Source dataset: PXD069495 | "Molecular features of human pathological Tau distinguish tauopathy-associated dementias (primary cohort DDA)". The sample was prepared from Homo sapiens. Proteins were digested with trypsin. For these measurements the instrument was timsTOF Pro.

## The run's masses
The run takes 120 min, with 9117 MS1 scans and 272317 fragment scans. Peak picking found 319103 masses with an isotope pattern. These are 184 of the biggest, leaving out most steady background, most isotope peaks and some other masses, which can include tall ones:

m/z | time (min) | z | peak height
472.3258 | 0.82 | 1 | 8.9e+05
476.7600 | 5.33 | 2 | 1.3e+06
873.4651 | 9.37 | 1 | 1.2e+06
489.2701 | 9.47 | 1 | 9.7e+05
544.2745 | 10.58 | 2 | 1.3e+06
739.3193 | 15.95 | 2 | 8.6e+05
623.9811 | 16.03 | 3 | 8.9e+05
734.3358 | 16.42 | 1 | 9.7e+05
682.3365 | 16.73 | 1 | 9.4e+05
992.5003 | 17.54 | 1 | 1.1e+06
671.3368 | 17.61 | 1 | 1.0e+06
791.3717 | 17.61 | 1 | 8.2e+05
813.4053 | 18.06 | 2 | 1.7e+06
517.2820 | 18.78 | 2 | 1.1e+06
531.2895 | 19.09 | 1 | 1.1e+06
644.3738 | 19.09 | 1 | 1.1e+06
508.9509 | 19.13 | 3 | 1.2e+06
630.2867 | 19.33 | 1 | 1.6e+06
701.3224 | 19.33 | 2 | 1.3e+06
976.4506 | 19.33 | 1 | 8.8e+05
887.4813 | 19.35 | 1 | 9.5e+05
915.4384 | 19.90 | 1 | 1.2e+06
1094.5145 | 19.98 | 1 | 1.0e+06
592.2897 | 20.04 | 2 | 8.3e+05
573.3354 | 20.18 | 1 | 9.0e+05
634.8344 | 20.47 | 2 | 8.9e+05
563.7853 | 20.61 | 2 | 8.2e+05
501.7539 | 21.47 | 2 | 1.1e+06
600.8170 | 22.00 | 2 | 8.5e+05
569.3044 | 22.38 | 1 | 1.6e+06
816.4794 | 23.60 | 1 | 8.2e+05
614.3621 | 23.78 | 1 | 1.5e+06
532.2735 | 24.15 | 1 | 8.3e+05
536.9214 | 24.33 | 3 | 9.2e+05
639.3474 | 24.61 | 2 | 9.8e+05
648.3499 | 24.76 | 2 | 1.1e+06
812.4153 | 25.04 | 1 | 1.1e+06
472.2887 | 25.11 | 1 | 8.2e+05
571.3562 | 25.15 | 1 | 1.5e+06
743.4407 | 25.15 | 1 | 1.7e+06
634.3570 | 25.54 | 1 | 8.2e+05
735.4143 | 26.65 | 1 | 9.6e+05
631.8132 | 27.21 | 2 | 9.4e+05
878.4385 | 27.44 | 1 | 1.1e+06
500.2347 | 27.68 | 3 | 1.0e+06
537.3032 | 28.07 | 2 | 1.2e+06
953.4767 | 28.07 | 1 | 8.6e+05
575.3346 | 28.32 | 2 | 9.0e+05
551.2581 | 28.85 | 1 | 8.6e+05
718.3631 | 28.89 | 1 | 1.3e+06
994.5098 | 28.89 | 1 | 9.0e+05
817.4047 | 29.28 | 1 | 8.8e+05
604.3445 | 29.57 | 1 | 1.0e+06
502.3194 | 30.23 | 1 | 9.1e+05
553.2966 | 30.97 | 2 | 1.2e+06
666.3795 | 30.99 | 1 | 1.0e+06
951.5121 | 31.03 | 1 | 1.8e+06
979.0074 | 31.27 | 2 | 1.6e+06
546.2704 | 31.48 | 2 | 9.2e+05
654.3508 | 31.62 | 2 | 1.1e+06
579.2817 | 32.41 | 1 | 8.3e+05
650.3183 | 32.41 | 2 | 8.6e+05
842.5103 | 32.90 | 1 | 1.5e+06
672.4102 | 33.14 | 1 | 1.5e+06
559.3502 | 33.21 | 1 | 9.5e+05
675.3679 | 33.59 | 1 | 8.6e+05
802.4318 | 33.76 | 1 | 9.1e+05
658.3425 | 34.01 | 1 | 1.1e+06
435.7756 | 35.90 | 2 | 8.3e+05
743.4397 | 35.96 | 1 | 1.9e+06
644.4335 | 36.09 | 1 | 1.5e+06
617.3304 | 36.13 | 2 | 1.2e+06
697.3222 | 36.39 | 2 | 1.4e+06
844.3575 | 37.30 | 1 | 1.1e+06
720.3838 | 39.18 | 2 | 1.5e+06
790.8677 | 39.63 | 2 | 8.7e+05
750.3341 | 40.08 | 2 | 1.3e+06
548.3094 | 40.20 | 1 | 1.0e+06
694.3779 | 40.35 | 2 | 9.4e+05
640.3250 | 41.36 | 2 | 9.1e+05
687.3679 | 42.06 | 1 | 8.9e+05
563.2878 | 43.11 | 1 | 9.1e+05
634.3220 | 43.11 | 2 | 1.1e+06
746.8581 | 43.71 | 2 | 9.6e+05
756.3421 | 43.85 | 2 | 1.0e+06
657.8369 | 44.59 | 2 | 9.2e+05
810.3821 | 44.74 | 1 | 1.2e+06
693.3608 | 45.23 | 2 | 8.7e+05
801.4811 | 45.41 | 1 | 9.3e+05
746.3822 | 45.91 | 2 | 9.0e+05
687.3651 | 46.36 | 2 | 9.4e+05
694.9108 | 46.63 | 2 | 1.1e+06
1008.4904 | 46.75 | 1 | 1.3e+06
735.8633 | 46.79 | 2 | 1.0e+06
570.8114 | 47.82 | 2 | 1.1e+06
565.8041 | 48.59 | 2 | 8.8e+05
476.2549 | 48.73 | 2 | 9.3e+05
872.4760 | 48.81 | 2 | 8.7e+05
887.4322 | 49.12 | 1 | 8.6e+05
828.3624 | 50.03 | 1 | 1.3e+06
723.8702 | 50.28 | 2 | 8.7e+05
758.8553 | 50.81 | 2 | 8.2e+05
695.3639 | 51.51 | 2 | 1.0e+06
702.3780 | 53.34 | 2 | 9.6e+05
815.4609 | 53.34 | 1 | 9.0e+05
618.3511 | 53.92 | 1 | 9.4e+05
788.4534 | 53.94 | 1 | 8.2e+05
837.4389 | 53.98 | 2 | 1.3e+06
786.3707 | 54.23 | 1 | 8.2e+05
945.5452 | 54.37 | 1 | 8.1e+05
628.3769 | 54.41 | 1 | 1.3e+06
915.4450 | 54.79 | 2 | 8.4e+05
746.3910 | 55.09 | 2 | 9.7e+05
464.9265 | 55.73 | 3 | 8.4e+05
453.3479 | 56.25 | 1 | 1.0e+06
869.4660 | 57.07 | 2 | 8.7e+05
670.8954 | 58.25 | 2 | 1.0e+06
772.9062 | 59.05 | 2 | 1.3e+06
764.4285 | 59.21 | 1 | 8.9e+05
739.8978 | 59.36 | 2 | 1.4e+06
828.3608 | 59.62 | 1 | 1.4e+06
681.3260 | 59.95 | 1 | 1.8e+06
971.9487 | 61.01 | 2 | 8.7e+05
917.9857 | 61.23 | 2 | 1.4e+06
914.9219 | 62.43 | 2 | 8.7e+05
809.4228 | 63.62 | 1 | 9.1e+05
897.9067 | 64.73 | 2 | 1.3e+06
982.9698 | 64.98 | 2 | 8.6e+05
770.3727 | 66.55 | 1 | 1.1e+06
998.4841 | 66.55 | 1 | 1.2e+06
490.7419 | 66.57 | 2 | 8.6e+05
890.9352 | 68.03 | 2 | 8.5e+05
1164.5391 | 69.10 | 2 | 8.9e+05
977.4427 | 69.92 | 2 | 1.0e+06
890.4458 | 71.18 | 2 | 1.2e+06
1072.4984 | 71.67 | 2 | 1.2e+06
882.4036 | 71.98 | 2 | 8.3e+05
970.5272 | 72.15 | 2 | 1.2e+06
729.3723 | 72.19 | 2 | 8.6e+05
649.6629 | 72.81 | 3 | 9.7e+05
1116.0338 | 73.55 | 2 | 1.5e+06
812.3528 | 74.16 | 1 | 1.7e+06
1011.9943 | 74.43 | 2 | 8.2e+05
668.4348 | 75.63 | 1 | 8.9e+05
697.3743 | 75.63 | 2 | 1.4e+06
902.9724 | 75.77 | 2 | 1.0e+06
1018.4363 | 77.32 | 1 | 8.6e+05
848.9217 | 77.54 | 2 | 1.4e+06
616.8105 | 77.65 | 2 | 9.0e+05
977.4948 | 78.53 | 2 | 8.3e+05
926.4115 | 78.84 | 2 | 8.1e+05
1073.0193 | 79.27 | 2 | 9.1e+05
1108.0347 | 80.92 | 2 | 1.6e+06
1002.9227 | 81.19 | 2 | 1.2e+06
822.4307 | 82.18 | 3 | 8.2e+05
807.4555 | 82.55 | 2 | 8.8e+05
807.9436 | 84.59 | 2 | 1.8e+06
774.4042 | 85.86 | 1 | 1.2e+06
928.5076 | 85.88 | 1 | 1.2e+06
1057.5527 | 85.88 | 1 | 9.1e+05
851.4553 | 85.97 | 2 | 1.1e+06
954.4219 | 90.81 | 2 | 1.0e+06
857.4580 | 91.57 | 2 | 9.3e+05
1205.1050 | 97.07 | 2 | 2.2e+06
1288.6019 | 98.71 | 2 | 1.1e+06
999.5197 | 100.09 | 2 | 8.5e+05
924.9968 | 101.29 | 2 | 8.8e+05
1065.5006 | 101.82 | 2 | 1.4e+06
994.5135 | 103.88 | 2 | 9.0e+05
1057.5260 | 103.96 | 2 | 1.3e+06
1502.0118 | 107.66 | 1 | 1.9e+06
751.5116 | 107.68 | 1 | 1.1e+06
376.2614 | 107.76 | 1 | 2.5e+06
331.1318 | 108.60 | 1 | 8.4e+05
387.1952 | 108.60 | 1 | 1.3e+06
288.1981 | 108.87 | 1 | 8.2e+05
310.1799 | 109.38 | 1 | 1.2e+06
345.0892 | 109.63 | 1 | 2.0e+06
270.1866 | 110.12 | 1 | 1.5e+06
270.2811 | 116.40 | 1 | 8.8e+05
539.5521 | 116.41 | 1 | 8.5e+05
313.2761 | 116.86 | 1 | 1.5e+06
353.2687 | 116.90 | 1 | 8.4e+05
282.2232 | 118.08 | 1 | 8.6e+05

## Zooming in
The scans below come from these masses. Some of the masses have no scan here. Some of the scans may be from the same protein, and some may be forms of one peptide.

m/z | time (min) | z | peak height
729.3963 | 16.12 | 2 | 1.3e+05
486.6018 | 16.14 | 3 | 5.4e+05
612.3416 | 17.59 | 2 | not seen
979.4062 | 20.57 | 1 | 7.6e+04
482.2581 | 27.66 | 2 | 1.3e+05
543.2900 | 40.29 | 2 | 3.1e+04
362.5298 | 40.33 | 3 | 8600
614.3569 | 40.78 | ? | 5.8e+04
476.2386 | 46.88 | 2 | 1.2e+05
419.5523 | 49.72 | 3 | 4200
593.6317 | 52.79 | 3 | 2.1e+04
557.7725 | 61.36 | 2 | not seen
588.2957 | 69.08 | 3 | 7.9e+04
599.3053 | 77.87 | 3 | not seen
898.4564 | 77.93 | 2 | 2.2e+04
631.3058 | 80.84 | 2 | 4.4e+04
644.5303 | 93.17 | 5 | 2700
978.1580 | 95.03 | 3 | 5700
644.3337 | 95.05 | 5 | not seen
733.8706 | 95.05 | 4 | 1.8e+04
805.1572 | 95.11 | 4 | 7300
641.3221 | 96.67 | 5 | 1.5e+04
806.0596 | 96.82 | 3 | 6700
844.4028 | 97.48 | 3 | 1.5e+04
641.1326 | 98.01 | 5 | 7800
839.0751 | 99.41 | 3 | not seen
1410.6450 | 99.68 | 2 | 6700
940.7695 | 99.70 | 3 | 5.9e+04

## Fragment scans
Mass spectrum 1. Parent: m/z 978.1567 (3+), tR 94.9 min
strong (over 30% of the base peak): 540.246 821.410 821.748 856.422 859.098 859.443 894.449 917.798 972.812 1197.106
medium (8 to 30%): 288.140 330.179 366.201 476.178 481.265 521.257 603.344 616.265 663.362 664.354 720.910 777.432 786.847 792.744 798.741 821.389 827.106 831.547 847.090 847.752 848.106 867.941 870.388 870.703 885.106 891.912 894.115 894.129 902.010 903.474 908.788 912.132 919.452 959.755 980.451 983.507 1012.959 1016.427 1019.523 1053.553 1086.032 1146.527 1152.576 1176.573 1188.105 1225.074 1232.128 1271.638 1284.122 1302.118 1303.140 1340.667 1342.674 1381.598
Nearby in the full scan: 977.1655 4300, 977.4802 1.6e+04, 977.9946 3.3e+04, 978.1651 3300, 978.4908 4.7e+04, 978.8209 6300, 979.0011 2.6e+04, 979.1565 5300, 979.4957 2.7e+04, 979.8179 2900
Explained peaks: 366.20 y3, 540.25 y4, 1302.12 y23(2+), 330.18 b3, 663.36 b6, 603.34 b11(2+), 902.01 b16(2+), 1053.55 b19(2+), 1197.11 b22(2+), 1284.12 b23(2+), 1340.67 b24(2+), 481.27 b9-NH3(2+), 1152.58 b21-H2O(2+), 1188.11 b22-H2O(2+)
Rank 1: NSKPVHTTILNPHIHLMGDESAC[Propionamide]IAY
Probability: 0.85
Source protein: Calcium/calmodulin-dependent protein kinase type II subunit alpha (CAMK2A, Q9UQM7)

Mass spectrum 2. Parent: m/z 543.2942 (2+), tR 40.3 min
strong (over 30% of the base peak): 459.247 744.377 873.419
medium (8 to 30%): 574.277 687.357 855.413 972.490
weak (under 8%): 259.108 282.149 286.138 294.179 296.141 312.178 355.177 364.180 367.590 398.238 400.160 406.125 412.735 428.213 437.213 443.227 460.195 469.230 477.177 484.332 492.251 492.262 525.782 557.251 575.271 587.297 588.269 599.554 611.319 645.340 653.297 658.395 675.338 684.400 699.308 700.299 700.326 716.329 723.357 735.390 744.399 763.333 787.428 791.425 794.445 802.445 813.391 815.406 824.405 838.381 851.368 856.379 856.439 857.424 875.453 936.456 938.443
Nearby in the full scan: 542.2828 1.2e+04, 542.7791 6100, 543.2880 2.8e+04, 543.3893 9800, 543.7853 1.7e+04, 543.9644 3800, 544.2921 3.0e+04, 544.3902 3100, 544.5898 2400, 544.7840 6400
Explained peaks: 312.18 y2, 459.25 y3, 574.28 y4, 687.36 y5, 744.38 y6, 873.42 y7, 437.21 y7(2+), 972.49 y8, 557.25 y4-NH3, 364.18 y6-NH3(2+), 855.41 y7-H2O, 428.21 y7-H2O(2+), 286.14 int(VEG), 400.16 int(DFH)
Rank 1: LVEGLDFHR
Probability: 0.99
Source protein: Calcium/calmodulin-dependent protein kinase type II subunit alpha (CAMK2A, Q9UQM7)

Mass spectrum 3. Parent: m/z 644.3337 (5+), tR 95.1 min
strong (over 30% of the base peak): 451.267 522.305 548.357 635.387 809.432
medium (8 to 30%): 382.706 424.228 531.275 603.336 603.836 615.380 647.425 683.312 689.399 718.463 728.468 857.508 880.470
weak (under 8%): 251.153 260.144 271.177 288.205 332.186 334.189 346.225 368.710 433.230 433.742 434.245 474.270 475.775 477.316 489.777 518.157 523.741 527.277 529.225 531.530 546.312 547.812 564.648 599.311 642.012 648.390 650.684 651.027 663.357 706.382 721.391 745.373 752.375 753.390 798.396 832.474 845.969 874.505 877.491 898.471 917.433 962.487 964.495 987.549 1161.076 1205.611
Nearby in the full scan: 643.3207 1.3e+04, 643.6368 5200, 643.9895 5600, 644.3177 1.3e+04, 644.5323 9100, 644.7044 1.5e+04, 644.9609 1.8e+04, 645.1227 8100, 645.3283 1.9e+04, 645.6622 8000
Explained peaks: 288.21 y2, 451.27 y3, 522.31 y4, 635.39 y5, 809.43 y6, 880.47 y7, 663.36 b6, 332.19 b6(2+), 382.71 b7(2+), 433.23 b8(2+), 489.78 b9(2+), 546.31 b10(2+), 603.34 b11(2+), 650.68 b17(3+), 271.18 y2-NH3, 434.25 y3-NH3, 424.23 b8-H2O(2+), 1161.08 b21-NH3(2+), 334.19 int(PVH), 603.84 b11(2+) M+1
Rank 1: NSKPVHTTILNPHIHLM[Oxidation]GDESAC[Propionamide]IAYIR
Probability: 0.90
Source protein: Calcium/calmodulin-dependent protein kinase type II subunit alpha (CAMK2A, Q9UQM7)

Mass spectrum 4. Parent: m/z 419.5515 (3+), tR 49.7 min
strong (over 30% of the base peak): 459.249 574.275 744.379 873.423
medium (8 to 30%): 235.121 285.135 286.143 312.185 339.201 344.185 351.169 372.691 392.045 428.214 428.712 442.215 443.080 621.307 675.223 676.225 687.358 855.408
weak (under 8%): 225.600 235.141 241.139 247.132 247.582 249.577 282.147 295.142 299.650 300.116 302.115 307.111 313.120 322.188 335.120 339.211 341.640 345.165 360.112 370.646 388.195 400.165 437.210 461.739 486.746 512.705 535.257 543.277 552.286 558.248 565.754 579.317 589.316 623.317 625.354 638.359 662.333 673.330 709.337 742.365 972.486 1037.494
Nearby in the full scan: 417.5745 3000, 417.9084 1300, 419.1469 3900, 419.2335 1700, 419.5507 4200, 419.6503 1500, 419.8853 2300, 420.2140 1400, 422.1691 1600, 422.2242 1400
Compared with scan 2, this peptide measures about 171.06 Da heavier. Shared peaks include that scan's y3, y4, y5, y6, y7, y7(2+) and y8.
Explained peaks: 459.25 y3, 574.28 y4, 687.36 y5, 344.19 y5(2+), 744.38 y6, 372.69 y6(2+), 873.42 y7, 437.21 y7(2+), 972.49 y8, 486.75 y8(2+), 442.22 y3-NH3, 855.41 y7-H2O, 428.21 y7-H2O(2+), 552.29 b6-H2O, 285.14 int(FH)
Rank 1: GNLVEGLDFHR
Probability: 0.99
Source protein: Calcium/calmodulin-dependent protein kinase type II subunit alpha (CAMK2A, Q9UQM7)

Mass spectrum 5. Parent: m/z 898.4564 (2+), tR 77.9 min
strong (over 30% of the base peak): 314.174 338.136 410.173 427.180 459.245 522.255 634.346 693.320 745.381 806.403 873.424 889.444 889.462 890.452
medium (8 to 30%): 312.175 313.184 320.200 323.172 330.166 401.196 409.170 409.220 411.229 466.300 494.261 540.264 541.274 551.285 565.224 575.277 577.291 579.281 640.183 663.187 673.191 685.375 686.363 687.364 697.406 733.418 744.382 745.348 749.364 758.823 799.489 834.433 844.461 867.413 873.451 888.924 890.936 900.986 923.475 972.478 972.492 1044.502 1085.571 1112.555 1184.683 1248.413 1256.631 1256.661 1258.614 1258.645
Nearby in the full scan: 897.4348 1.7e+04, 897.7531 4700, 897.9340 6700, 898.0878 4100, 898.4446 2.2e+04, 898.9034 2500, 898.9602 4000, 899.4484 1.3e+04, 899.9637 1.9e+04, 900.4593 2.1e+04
Compared with scan 4, this peptide measures about 539.27 Da heavier. Shared peaks include that scan's y3, y5, y6, y7 and y8.
Explained peaks: 312.18 y2, 459.25 y3, 687.36 y5, 744.38 y6, 873.42 y7, 972.49 y8, 1085.57 y9, 1256.63 y11, 685.38 y12(2+), 427.18 b4, 540.26 b5, 923.48 b9, 338.14 b3-H2O, 409.17 b4-H2O, 522.26 b5-H2O, 579.28 b6-H2O, 693.32 b7-H2O, 806.40 b8-H2O, 889.44 p-H2O(2+)
Rank 1: EPEALGNLVEGLDFHR
Probability: 0.99
Source protein: Calcium/calmodulin-dependent protein kinase type II subunit alpha (CAMK2A, Q9UQM7)

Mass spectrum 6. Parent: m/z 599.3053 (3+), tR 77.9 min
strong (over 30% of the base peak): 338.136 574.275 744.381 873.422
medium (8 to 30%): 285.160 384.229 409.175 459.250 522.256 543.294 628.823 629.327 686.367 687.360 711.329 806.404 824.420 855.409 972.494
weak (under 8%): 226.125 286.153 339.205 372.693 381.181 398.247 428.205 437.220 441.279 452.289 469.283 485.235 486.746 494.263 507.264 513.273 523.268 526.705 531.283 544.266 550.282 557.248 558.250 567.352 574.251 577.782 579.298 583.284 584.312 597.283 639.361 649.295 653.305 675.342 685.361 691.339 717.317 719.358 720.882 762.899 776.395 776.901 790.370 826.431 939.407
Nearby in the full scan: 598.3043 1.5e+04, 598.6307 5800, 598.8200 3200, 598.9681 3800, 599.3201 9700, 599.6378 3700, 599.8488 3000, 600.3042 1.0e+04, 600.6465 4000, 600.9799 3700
The same neutral mass as scan 5, in a different charge state and at about the same time. Shared peaks include scan 5's y3, y5, y6, y7, y8 and y12(2+).
Explained peaks: 459.25 y3, 574.28 y4, 687.36 y5, 744.38 y6, 372.69 y6(2+), 873.42 y7, 437.22 y7(2+), 972.49 y8, 486.75 y8(2+), 543.29 y9(2+), 628.82 y11(2+), 685.36 y12(2+), 720.88 y13(2+), 597.28 b6, 711.33 b7, 824.42 b8, 557.25 y4-NH3, 855.41 y7-H2O, 428.21 y7-H2O(2+), 776.40 y14-H2O(2+), 776.90 y14-NH3(2+), 338.14 b3-H2O, 409.18 b4-H2O, 522.26 b5-H2O, 806.40 b8-H2O, 629.33 y11(2+) M+1
Rank 1: EPEALGNLVEGLDFHR
Probability: 0.99
Source protein: Calcium/calmodulin-dependent protein kinase type II subunit alpha (CAMK2A, Q9UQM7)

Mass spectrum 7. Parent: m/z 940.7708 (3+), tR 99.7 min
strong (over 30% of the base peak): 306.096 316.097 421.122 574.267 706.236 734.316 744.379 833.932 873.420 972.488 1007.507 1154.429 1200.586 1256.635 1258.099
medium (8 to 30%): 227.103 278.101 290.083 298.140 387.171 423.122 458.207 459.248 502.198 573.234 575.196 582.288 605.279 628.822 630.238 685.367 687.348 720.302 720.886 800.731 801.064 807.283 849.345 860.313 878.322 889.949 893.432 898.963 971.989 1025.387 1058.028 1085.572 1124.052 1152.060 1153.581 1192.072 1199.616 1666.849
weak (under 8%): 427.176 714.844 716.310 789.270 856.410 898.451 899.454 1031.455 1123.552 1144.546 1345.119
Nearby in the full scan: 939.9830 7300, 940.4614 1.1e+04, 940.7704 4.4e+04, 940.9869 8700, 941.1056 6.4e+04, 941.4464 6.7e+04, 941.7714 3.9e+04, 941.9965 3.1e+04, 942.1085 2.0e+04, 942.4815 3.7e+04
Relative to scan 5, this peptide measures about 1024.39 Da heavier. Shared peaks include that scan's y3, y5, y6, y7, y8, y9, y11 and y12(2+).
Explained peaks: 459.25 y3, 574.27 y4, 687.35 y5, 744.38 y6, 873.42 y7, 972.49 y8, 1085.57 y9, 1199.62 y10, 1256.64 y11, 628.82 y11(2+), 685.37 y12(2+), 720.89 y13(2+), 1666.85 y15, 833.93 y15(2+), 898.45 y16(2+), 971.99 y17(2+), 1007.51 y18(2+), 1058.03 y19(2+), 1123.55 y20(2+), 1152.06 y21(2+), 1200.59 y22(2+), 800.73 y22(3+), 1258.10 y23(2+), 1345.12 y24(2+), 306.10 b2, 421.12 b3, 575.20 b5, 706.24 b6, 807.28 b7, 878.32 b8, 1025.39 b9, 1154.43 b10, 889.95 y16-NH3(2+), 1192.07 y22-NH3(2+), 789.27 b7-H2O, 860.31 b8-H2O, 278.10 a2, 227.10 int(EP), 290.08 int(C[Propionamide]D), 298.14 int(PEA), 387.17 int(PGMT), 458.21 int(PGMTA), 582.29 int(PEALGN), 605.28 int(PGMTAF), 801.06 y22(3+) M+1, 1124.05 y20(2+) M+1
Rank 1: MC[Propionamide]DPGMTAFEPEALGNLVEGLDFHR
Probability: 0.99
Source protein: Calcium/calmodulin-dependent protein kinase type II subunit alpha (CAMK2A, Q9UQM7)

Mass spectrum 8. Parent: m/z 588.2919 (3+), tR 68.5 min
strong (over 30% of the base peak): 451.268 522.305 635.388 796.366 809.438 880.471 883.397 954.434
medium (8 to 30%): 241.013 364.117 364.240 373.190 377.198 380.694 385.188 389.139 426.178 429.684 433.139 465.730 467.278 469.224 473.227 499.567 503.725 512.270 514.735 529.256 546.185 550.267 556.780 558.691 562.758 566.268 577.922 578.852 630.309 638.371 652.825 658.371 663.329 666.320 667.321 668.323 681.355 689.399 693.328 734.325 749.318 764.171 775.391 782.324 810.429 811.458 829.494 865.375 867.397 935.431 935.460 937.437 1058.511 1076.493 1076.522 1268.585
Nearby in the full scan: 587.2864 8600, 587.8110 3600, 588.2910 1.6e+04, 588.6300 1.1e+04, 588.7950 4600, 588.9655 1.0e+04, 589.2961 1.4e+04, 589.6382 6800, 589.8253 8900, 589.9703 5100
Compared with scan 3, this peptide measures about 1454.78 Da lighter. Recurring here: that scan's y3, y4, y5, y6 and y7.
Explained peaks: 451.27 y3, 522.31 y4, 635.39 y5, 809.44 y6, 880.47 y7, 1268.59 y11, 364.24 b3, 667.32 b6, 796.37 b7, 883.40 b8, 954.43 b9, 865.38 b8-H2O, 433.14 int(MGDE)
Rank 1: IHLMGDESAC[Propionamide]IAYIR
Probability: 0.99
Source protein: Calcium/calmodulin-dependent protein kinase type II subunit alpha (CAMK2A, Q9UQM7)

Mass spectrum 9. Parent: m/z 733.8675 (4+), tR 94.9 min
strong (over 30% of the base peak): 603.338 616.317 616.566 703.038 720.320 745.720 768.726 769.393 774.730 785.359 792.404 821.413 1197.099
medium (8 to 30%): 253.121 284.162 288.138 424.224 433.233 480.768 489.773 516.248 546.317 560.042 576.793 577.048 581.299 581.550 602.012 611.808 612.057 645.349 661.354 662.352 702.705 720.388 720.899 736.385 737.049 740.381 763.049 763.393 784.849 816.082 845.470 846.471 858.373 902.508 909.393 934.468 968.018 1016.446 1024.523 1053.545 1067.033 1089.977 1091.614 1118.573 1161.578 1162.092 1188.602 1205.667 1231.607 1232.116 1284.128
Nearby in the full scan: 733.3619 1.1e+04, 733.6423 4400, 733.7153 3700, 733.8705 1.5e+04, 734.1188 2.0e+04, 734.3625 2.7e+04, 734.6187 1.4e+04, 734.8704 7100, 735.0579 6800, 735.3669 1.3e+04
The same neutral mass as scan 1, in a different charge state and at about the same time. The peaks in common include that scan's b11(2+), b19(2+), b22(2+) and b23(2+).
Explained peaks: 253.12 y2, 433.23 b8(2+), 489.77 b9(2+), 1091.61 b10, 546.32 b10(2+), 1205.67 b11, 603.34 b11(2+), 720.39 b13(2+), 845.47 b15(2+), 645.35 b17(3+), 1053.55 b19(2+), 702.71 b19(3+), 745.72 b20(3+), 1161.58 b21(2+), 774.73 b21(3+), 1197.10 b22(2+), 1284.13 b23(2+), 424.22 b8-H2O(2+), 480.77 b9-H2O(2+), 1188.60 b22-NH3(2+)
Rank 1: NSKPVHTTILNPHIHLMGDESAC[Propionamide]IAY
Probability: 0.99
Source protein: Calcium/calmodulin-dependent protein kinase type II subunit alpha (CAMK2A, Q9UQM7)

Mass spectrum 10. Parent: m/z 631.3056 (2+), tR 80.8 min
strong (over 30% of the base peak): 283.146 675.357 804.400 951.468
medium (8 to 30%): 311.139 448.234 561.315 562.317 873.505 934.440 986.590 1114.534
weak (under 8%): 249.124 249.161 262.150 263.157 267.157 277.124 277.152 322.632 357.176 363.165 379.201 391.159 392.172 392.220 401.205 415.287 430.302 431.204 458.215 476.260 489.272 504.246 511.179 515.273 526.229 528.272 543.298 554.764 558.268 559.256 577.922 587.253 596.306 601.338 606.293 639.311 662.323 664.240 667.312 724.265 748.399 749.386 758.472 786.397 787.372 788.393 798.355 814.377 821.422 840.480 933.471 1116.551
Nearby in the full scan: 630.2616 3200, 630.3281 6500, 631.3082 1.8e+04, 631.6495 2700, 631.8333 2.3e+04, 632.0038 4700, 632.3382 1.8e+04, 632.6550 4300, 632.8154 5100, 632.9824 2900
Explained peaks: 262.15 y2, 448.23 y3, 561.32 y4, 675.36 y5, 804.40 y6, 951.47 y7, 1114.53 y8, 311.14 b2, 587.25 b4, 814.38 b6, 431.20 y3-NH3, 543.30 y4-H2O, 786.40 y6-H2O, 787.37 y6-NH3, 934.44 y7-NH3, 283.15 a2, 559.26 a4, 357.18 int(ENL), 391.16 int(FEN), 504.25 int(FENL)
Rank 1: FYFENLWSR
Probability: 0.99
Source protein: Calcium/calmodulin-dependent protein kinase type II subunit alpha (CAMK2A, Q9UQM7)

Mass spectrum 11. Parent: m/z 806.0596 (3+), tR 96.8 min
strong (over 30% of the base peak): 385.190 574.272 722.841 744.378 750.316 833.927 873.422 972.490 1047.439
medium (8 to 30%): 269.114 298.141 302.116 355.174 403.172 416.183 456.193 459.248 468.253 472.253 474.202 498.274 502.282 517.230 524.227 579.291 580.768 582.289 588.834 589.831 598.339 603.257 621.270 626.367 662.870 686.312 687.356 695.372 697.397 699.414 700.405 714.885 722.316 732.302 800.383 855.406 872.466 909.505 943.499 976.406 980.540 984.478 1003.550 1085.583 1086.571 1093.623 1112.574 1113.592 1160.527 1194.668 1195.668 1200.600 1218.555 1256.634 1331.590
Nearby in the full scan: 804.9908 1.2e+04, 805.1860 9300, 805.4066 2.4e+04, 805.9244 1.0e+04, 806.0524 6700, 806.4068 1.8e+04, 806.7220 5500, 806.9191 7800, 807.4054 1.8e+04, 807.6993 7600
Against scan 7, this peptide measures about 404.13 Da lighter. The peaks in common include that scan's y4, y5, y6, y7, y8, y9, y11 and y15(2+).
Explained peaks: 459.25 y3, 574.27 y4, 687.36 y5, 744.38 y6, 873.42 y7, 972.49 y8, 1085.58 y9, 1256.63 y11, 833.93 y15(2+), 302.12 b3, 474.20 b5, 621.27 b6, 750.32 b7, 976.41 b9, 1047.44 b10, 1160.53 b11, 1331.59 b13, 855.41 y7-H2O, 456.19 b5-H2O, 603.26 b6-H2O, 732.30 b7-H2O, 722.32 a7, 800.38 p-NH3(3+), 298.14 int(PEA), 582.29 int(PEALGN)
Rank 1: P[Oxidation]GMTAFEPEALGNLVEGLDFHR
Probability: 0.60
Other candidates: PGM[Oxidation]TAFEPEALGNLVEGLDFHR (prob. 0.35)
Localization is not certain.
Source protein: Calcium/calmodulin-dependent protein kinase type II subunit alpha (CAMK2A, Q9UQM7)

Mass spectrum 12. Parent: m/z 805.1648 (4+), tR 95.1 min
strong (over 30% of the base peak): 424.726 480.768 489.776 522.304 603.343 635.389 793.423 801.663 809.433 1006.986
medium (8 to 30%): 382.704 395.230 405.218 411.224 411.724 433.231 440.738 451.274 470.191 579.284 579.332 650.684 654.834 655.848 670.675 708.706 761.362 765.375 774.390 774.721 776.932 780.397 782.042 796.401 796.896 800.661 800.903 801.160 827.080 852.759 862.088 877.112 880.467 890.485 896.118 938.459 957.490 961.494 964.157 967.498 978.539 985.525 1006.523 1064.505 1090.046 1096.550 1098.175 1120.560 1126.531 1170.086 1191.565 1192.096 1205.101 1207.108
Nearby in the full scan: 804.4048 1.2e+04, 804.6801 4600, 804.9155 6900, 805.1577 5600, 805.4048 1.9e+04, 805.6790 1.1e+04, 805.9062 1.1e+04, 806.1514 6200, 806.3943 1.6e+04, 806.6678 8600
Same neutral mass as scan 3, in a different charge state and at about the same time. The peaks in common include that scan's b9(2+), b11(2+), b17(3+), y3, y4, y5, y6 and y7.
Explained peaks: 451.27 y3, 522.30 y4, 635.39 y5, 809.43 y6, 405.22 y6(2+), 880.47 y7, 440.74 y7(2+), 967.50 y8, 1096.55 y9, 1006.99 y17(2+), 1120.56 y19(2+), 382.70 b7(2+), 433.23 b8(2+), 978.54 b9, 489.78 b9(2+), 603.34 b11(2+), 776.93 b14(2+), 650.68 b17(3+), 1205.10 b22(2+), 961.49 b9-NH3, 480.77 b9-H2O(2+), 800.66 p-H2O(4+), 800.90 p-NH3(4+), 801.16 p-NH3(4+) M+1
Rank 1: NSKPVHTTILNPHIHLM[Oxidation]GDESAC[Propionamide]IAYIR
Probability: 0.90
Source protein: Calcium/calmodulin-dependent protein kinase type II subunit alpha (CAMK2A, Q9UQM7)

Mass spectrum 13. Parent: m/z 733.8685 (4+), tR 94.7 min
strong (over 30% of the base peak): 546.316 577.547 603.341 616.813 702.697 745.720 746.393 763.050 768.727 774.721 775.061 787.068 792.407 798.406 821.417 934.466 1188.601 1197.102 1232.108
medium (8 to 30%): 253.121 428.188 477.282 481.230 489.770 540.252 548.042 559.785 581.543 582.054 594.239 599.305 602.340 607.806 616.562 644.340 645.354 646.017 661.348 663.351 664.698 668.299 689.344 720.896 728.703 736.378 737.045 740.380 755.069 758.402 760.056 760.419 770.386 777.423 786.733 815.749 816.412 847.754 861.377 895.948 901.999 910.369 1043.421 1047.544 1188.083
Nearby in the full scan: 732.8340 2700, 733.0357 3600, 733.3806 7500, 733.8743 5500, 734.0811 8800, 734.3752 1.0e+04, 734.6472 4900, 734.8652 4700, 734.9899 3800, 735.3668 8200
The same neutral mass as scan 1, at another charge and at about the same time. The peaks in common include scan 1's b6, b11(2+), b16(2+), b22(2+) and y4.
Explained peaks: 253.12 y2, 540.25 y4, 663.35 b6, 489.77 b9(2+), 546.32 b10(2+), 603.34 b11(2+), 902.00 b16(2+), 645.35 b17(3+), 702.70 b19(3+), 745.72 b20(3+), 774.72 b21(3+), 1197.10 b22(2+), 798.41 b22(3+), 746.39 b7-H2O, 1188.08 b22-H2O(2+), 1188.60 b22-NH3(2+), 775.06 b21(3+) M+1
Rank 1: NSKPVHTTILNPHIHLMGDESAC[Propionamide]IAY
Probability: 0.85
Source protein: Calcium/calmodulin-dependent protein kinase type II subunit alpha (CAMK2A, Q9UQM7)

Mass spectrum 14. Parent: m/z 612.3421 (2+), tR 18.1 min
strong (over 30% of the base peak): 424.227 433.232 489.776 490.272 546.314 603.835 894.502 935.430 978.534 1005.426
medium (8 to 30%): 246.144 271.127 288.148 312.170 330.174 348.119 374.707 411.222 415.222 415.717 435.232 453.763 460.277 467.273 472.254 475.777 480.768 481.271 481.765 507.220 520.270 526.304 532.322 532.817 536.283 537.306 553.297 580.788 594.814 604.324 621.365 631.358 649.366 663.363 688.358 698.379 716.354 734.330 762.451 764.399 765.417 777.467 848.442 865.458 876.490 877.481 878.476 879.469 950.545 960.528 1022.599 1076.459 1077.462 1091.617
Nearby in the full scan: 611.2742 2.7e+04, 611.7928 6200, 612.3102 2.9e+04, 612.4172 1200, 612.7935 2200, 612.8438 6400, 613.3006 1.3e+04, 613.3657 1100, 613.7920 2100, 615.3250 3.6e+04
Against scan 9, this peptide measures about 1708.77 Da lighter. Recurring here: scan 9's b8(2+), b9(2+), b10 and b10(2+).
Explained peaks: 246.14 y2, 460.28 y4, 698.38 y6, 894.50 y8, 1022.60 y9, 330.17 b3, 526.30 b5, 663.36 b6, 764.40 b7, 865.46 b8, 433.23 b8(2+), 978.53 b9, 489.78 b9(2+), 1091.62 b10, 546.31 b10(2+), 876.49 y8-H2O, 877.48 y8-NH3, 312.17 b3-H2O, 848.44 b8-NH3, 424.23 b8-H2O(2+), 960.53 b9-H2O, 480.77 b9-H2O(2+), 537.31 b10-H2O(2+), 950.55 a9, 603.84 p-NH3(2+), 435.23 int(PVHT), 536.28 int(PVHTT), 649.37 int(PVHTTI), 481.27 b9-H2O(2+) M+1
Rank 1: NSKPVHTTILN
Probability: 0.99
Source protein: Calcium/calmodulin-dependent protein kinase type II subunit alpha (CAMK2A, Q9UQM7)

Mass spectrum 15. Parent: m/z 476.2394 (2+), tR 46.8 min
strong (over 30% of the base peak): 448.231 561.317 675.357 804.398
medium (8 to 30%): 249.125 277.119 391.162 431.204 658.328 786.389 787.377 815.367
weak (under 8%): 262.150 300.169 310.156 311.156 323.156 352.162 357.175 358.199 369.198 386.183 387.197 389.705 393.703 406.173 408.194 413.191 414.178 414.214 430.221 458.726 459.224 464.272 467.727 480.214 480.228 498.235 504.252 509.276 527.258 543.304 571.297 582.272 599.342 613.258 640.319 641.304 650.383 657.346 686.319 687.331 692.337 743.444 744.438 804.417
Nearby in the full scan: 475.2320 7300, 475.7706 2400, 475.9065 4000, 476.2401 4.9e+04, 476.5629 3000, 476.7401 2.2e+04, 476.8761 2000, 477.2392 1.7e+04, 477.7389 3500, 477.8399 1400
Against scan 10, this peptide measures about 310.13 Da lighter. The peaks in common include that scan's y2, y3, y4, y5 and y6. Shifted by that mass: that scan's b4 to 277.12 (b2 here), b6 to 504.25 (b4 here).
Explained peaks: 262.15 y2, 448.23 y3, 561.32 y4, 675.36 y5, 804.40 y6, 277.12 b2, 391.16 b3, 504.25 b4, 430.22 y3-H2O, 431.20 y3-NH3, 543.30 y4-H2O, 657.35 y5-H2O, 658.33 y5-NH3, 786.39 y6-H2O, 787.38 y6-NH3, 393.70 y6-H2O(2+), 249.13 a2, 467.73 p-NH3(2+), 300.17 int(LW), 357.18 int(ENL), 414.21 int(NLW)
Rank 1: FENLWSR
Probability: 0.99
Source protein: Calcium/calmodulin-dependent protein kinase type II subunit alpha (CAMK2A, Q9UQM7)

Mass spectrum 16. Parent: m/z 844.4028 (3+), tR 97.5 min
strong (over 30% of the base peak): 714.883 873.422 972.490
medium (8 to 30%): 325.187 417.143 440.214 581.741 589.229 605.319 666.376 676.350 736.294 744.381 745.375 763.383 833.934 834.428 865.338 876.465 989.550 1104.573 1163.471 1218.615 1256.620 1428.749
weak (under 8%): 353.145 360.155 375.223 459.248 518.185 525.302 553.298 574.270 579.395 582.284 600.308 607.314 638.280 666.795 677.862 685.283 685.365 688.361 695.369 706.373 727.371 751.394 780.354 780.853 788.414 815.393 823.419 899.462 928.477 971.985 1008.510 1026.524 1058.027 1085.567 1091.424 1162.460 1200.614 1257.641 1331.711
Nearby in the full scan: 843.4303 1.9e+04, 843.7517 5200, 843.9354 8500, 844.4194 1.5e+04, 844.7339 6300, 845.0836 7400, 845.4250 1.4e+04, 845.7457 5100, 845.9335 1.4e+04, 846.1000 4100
Compared with scan 7, the neutral mass is about 289.10 Da lighter. Shared peaks include that scan's y7, y8, y9, y11, y12(2+), y15(2+), y17(2+) and y19(2+). Shifted by that mass: that scan's b6 to 417.14 (b4 here), b7 to 518.19 (b5 here), b8 to 589.23 (b6 here), b9 to 736.29 (b7 here), b10 to 865.34 (b8 here).
Explained peaks: 459.25 y3, 574.27 y4, 744.38 y6, 873.42 y7, 972.49 y8, 1085.57 y9, 600.31 y10(2+), 1256.62 y11, 685.37 y12(2+), 833.93 y15(2+), 971.99 y17(2+), 1058.03 y19(2+), 417.14 b4, 518.19 b5, 589.23 b6, 736.29 b7, 865.34 b8, 1091.42 b10, 1162.46 b11, 676.35 y12-H2O(2+), 353.15 b4-CH4SO, 582.28 int(PEALGN), 834.43 y15(2+) M+1
Rank 1: DPGM[Oxidation]TAFEPEALGNLVEGLDFHR
Probability: 0.50
Other candidates: DP[Oxidation]GMTAFEPEALGNLVEGLDFHR (prob. 0.50)
Localization is not certain.
Source protein: Calcium/calmodulin-dependent protein kinase type II subunit alpha (CAMK2A, Q9UQM7)

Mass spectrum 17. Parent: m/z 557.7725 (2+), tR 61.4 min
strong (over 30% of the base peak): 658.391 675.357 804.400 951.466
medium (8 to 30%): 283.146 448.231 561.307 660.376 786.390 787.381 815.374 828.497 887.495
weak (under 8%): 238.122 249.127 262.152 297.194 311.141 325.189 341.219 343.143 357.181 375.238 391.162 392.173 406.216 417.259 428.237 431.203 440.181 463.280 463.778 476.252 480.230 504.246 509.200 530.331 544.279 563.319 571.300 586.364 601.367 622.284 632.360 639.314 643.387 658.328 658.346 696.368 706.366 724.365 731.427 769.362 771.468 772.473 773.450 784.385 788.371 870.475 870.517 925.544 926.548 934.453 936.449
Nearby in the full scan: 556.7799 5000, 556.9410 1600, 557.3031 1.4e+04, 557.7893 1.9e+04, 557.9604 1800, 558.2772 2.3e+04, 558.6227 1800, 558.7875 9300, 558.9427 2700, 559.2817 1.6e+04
Against scan 10, this peptide measures about 147.07 Da lighter. Recurring here: scan 10's y2, y3, y4, y5, y6 and y7. Moved by the same mass: that scan's b4 to 440.18 (b3 here).
Explained peaks: 262.15 y2, 448.23 y3, 561.31 y4, 675.36 y5, 804.40 y6, 951.47 y7, 311.14 b2, 440.18 b3, 431.20 y3-NH3, 544.28 y4-NH3, 658.33 y5-NH3, 786.39 y6-H2O, 787.38 y6-NH3, 934.45 y7-NH3, 283.15 a2, 391.16 int(FEN), 504.25 int(FENL)
Rank 1: YFENLWSR
Probability: 0.99
Source protein: Calcium/calmodulin-dependent protein kinase type II subunit alpha (CAMK2A, Q9UQM7)

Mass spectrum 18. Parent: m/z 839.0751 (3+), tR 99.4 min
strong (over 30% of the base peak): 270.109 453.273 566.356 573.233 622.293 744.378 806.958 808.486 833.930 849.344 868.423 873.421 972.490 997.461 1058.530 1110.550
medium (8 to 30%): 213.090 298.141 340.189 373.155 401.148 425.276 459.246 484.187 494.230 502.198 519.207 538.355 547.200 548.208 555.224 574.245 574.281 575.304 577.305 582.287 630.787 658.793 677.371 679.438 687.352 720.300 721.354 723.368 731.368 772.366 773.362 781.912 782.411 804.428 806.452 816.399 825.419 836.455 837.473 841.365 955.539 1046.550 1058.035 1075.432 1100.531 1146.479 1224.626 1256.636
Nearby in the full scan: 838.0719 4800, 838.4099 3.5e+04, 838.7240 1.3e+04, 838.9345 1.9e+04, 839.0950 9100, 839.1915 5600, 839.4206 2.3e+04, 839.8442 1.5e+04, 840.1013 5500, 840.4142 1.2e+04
Against scan 7, the neutral mass is about 305.09 Da lighter. The peaks in common include that scan's y4, y5, y6, y7, y8, y11, y15(2+) and y19(2+). Moved by the same mass: that scan's b5 to 270.11 (b3 here), b6 to 401.15 (b4 here), b7 to 502.20 (b5 here), b8 to 573.23 (b6 here), b9 to 720.30 (b7 here).
Explained peaks: 459.25 y3, 574.28 y4, 687.35 y5, 744.38 y6, 873.42 y7, 972.49 y8, 1256.64 y11, 833.93 y15(2+), 1058.04 y19(2+), 213.09 b2, 270.11 b3, 401.15 b4, 502.20 b5, 573.23 b6, 720.30 b7, 849.34 b8, 1075.43 b10, 1146.48 b11, 825.42 y15-NH3(2+), 484.19 b5-H2O, 555.22 b6-H2O, 373.16 a4, 298.14 int(PEA), 582.29 int(PEALGN), 1058.53 y19(2+) M+1
Rank 1: DPGMTAFEPEALGNLVEGLDFHR
Probability: 0.90
Other candidates: PDGMTAFEPEALGNLVEGLDFHR (prob. 0.05)
Two adjacent residues could be the other way round.
Source protein: Calcium/calmodulin-dependent protein kinase type II subunit alpha (CAMK2A, Q9UQM7)

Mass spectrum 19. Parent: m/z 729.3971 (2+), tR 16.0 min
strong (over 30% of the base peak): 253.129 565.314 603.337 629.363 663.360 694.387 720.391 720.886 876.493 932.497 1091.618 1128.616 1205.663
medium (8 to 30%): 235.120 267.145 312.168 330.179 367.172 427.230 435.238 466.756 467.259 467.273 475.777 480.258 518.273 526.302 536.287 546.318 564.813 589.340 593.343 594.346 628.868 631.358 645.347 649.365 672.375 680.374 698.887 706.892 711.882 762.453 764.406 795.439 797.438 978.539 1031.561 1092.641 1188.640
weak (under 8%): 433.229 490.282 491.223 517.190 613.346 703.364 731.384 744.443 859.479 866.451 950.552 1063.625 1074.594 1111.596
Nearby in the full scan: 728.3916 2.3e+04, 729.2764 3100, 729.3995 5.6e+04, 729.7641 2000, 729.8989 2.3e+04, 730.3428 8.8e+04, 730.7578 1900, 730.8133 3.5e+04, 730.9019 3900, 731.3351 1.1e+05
Relative to scan 14, this peptide measures about 234.11 Da heavier. Recurring here: scan 14's b3, b5, b6, b7, b8(2+), b9, b10 and b10(2+). Moved by the same mass: that scan's y2 to 480.26 (y4 here), y4 to 694.39 (y6 here), y6 to 932.50 (y8 here), y8 to 1128.62 (y10 here).
Explained peaks: 253.13 y2, 367.17 y3, 480.26 y4, 593.34 y5, 694.39 y6, 795.44 y7, 932.50 y8, 466.76 y8(2+), 1031.56 y9, 1128.62 y10, 564.81 y10(2+), 628.87 y11(2+), 672.38 y12(2+), 330.18 b3, 427.23 b4, 526.30 b5, 663.36 b6, 764.41 b7, 433.23 b8(2+), 978.54 b9, 1091.62 b10, 546.32 b10(2+), 1205.66 b11, 603.34 b11(2+), 235.12 y2-H2O, 1111.60 y10-NH3, 312.17 b3-H2O, 645.35 b6-H2O, 1074.59 b10-NH3, 1188.64 b11-NH3, 1063.63 a10, 720.39 p-H2O(2+), 720.89 p-NH3(2+), 435.24 int(PVHT), 536.29 int(PVHTT), 649.37 int(PVHTTI), 467.26 y8(2+) M+1
Rank 1: NSKPVHTTILNPH
Probability: 0.99
Source protein: Calcium/calmodulin-dependent protein kinase type II subunit alpha (CAMK2A, Q9UQM7)

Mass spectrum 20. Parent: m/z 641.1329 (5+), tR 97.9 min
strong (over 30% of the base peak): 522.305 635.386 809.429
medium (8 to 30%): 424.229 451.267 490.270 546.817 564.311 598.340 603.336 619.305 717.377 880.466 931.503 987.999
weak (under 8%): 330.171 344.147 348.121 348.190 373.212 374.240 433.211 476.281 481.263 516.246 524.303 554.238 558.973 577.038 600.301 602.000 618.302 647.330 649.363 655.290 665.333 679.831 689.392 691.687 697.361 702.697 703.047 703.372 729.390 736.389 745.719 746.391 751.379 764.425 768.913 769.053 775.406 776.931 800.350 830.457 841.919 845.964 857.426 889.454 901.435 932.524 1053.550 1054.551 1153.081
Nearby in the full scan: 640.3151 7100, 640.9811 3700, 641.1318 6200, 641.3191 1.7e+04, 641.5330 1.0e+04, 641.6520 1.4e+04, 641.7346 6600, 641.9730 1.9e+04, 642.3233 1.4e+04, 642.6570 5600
Relative to scan 12, this peptide measures about 16.00 Da lighter. Shared peaks include scan 12's b11(2+), b14(2+), y3, y4, y5, y6 and y7.
Explained peaks: 451.27 y3, 522.31 y4, 635.39 y5, 809.43 y6, 880.47 y7, 330.17 b3, 603.34 b11(2+), 776.93 b14(2+), 1053.55 b19(2+), 702.70 b19(3+), 745.72 b20(3+), 746.39 b7-H2O, 424.23 b8-H2O(2+), 481.26 b9-NH3(2+), 1153.08 b21-NH3(2+), 348.19 int(IAY), 598.34 int(PHIHL), 649.36 int(PVHTTI), 729.39 int(PHIHLM)
Rank 1: NSKPVHTTILNPHIHLMGDESAC[Propionamide]IAYIR
Probability: 0.90
Source protein: Calcium/calmodulin-dependent protein kinase type II subunit alpha (CAMK2A, Q9UQM7)
Probably co-isolated: MTDIMTEGITIVEDINK, 3+, precursor 641.65. Ions: 348.12 b3, 374.24 y3, 717.38 y6, 830.46 y7, 931.50 y8

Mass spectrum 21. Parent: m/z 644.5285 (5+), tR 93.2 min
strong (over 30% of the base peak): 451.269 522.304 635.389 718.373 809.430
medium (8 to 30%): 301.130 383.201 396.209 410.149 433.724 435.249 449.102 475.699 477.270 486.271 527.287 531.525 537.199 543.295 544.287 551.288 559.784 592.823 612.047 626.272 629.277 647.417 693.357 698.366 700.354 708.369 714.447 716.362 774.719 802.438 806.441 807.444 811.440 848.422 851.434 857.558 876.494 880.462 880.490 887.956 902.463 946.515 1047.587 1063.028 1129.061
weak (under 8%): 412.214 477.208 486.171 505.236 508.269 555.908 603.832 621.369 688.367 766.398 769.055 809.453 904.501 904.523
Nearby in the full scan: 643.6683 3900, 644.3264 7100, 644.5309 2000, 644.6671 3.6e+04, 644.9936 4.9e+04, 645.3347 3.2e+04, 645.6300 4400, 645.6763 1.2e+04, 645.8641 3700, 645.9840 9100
Relative to scan 3, this peptide measures about 0.97 Da heavier. Recurring here: that scan's y3, y4, y5, y6 and y7. Shifted by that mass, divided by the ion's charge: scan 3's b7(2+) to 383.20, b8(2+) to 433.72, b11(2+) to 603.83.
Explained peaks: 451.27 y3, 522.30 y4, 635.39 y5, 809.43 y6, 880.46 y7, 527.29 b5, 383.20 b7(2+), 433.72 b8(2+), 603.83 b11(2+), 708.37 b19(3+), 848.42 b8-H2O
Rank 1: N[Deamidated]SKPVHTTILNPHIHLM[Oxidation]GDESAC[Propionamide]IAYIR
Probability: 0.75
Other candidates: N[Deamidated]SKPVHTTILNP[Oxidation]HIHLMGDESAC[Propionamide]IAYIR (prob. 0.05)
Localization is not certain.
Source protein: Calcium/calmodulin-dependent protein kinase type II subunit alpha (CAMK2A, Q9UQM7)

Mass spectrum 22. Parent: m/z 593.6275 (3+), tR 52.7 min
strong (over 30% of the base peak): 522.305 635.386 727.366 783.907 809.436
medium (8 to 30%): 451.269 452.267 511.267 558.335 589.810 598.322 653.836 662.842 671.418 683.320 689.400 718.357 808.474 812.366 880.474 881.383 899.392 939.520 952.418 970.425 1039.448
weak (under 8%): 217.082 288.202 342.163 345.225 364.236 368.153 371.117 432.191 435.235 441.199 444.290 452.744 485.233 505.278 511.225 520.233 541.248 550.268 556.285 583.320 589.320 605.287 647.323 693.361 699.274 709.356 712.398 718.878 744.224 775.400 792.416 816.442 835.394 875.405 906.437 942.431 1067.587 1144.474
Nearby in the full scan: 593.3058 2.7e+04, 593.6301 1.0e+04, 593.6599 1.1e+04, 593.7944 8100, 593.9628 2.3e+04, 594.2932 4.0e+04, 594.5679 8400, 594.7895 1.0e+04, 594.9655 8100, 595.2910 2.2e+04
Compared with scan 8, the neutral mass is about 16.01 Da heavier. Shared peaks include scan 8's b3, y3, y4, y5, y6 and y7. Shifted by that mass: that scan's b6 to 683.32, b7 to 812.37, b8 to 899.39, b9 to 970.43.
Explained peaks: 288.20 y2, 451.27 y3, 522.31 y4, 635.39 y5, 809.44 y6, 880.47 y7, 364.24 b3, 511.27 b4, 683.32 b6, 342.16 b6(2+), 812.37 b7, 899.39 b8, 970.43 b9, 1144.47 b10, 505.28 y4-NH3, 792.42 y6-NH3, 835.39 b8-CH4SO, 881.38 b8-H2O, 441.20 b8-H2O(2+), 906.44 b9-CH4SO, 952.42 b9-H2O, 942.43 a9, 217.08 int(ES)
Rank 1: IHLM[Oxidation]GDESAC[Propionamide]IAYIR
Probability: 0.99
Source protein: Calcium/calmodulin-dependent protein kinase type II subunit alpha (CAMK2A, Q9UQM7)

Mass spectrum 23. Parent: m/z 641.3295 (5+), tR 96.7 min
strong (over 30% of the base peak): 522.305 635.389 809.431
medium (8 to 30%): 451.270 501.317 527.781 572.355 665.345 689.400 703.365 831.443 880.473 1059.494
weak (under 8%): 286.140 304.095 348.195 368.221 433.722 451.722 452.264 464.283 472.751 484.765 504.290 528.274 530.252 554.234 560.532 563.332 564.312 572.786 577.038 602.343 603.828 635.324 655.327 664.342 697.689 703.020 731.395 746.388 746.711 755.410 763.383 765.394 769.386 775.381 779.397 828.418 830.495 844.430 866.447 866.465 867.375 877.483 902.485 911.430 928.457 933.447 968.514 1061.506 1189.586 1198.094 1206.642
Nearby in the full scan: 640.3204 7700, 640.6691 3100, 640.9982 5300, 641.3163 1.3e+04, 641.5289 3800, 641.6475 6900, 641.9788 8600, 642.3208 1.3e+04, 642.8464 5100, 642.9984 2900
Relative to scan 20, the neutral mass is about 0.98 Da heavier. Recurring here: that scan's y3, y4, y5, y6 and y7. Moved by the same mass, divided by the ion's charge: scan 20's b11(2+) to 603.83, b19(3+) to 703.02.
Explained peaks: 451.27 y3, 522.31 y4, 635.39 y5, 809.43 y6, 880.47 y7, 664.34 b6, 765.39 b7, 866.45 b8, 433.72 b8(2+), 1206.64 b11, 603.83 b11(2+), 564.31 b15(3+), 902.49 b16(2+), 703.02 b19(3+), 304.10 int(MGD), 348.20 int(IAY)
Rank 1: N[Deamidated]SKPVHTTILNPHIHLMGDESAC[Propionamide]IAYIR
Probability: 0.85
Source protein: Calcium/calmodulin-dependent protein kinase type II subunit alpha (CAMK2A, Q9UQM7)

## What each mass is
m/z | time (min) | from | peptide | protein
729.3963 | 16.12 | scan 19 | NSKPVHTTILNPH | CAMK2A
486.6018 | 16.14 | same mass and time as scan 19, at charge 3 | NSKPVHTTILNPH | CAMK2A
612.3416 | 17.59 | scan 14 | NSKPVHTTILN | CAMK2A
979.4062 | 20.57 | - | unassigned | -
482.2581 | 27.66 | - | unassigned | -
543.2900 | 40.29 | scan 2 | LVEGLDFHR | CAMK2A
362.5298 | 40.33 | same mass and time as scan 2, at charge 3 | LVEGLDFHR | CAMK2A
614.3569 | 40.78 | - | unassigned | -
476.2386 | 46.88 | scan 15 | FENLWSR | CAMK2A
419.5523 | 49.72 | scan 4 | GNLVEGLDFHR | CAMK2A
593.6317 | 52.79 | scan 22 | IHLM[Oxidation]GDESAC[Propionamide]IAYIR | CAMK2A
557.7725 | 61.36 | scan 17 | YFENLWSR | CAMK2A
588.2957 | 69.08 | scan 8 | IHLMGDESAC[Propionamide]IAYIR | CAMK2A
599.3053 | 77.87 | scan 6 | EPEALGNLVEGLDFHR | CAMK2A
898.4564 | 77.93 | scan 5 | EPEALGNLVEGLDFHR | CAMK2A
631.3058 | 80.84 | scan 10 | FYFENLWSR | CAMK2A
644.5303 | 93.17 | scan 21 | N[Deamidated]SKPVHTTILNPHIHLM[Oxidation]GDESAC[Propionamide]IAYIR (site uncertain) | CAMK2A
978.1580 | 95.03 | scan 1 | NSKPVHTTILNPHIHLMGDESAC[Propionamide]IAY | CAMK2A
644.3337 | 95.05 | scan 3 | NSKPVHTTILNPHIHLM[Oxidation]GDESAC[Propionamide]IAYIR | CAMK2A
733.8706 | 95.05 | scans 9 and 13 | NSKPVHTTILNPHIHLMGDESAC[Propionamide]IAY | CAMK2A
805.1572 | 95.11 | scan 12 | NSKPVHTTILNPHIHLM[Oxidation]GDESAC[Propionamide]IAYIR | CAMK2A
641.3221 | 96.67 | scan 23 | N[Deamidated]SKPVHTTILNPHIHLMGDESAC[Propionamide]IAYIR | CAMK2A
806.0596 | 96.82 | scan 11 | P[Oxidation]GMTAFEPEALGNLVEGLDFHR (site uncertain) | CAMK2A
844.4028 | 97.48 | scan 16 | DPGM[Oxidation]TAFEPEALGNLVEGLDFHR (site uncertain) | CAMK2A
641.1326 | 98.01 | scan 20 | NSKPVHTTILNPHIHLMGDESAC[Propionamide]IAYIR | CAMK2A
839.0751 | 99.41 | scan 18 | DPGMTAFEPEALGNLVEGLDFHR | CAMK2A
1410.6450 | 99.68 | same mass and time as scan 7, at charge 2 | MC[Propionamide]DPGMTAFEPEALGNLVEGLDFHR | CAMK2A
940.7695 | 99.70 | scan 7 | MC[Propionamide]DPGMTAFEPEALGNLVEGLDFHR | CAMK2A

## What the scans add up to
- Scans 1, 2, 3, 4, 5, 6, 7, 8, 9, 10, 11, 12, 13, 14, 15, 16, 17, 18, 19, 20, 21, 22 and 23: 14 peptides of Calcium/calmodulin-dependent protein kinase type II subunit alpha (CAMK2A, Q9UQM7). These scans cover residues 372-433 of its 478 residues.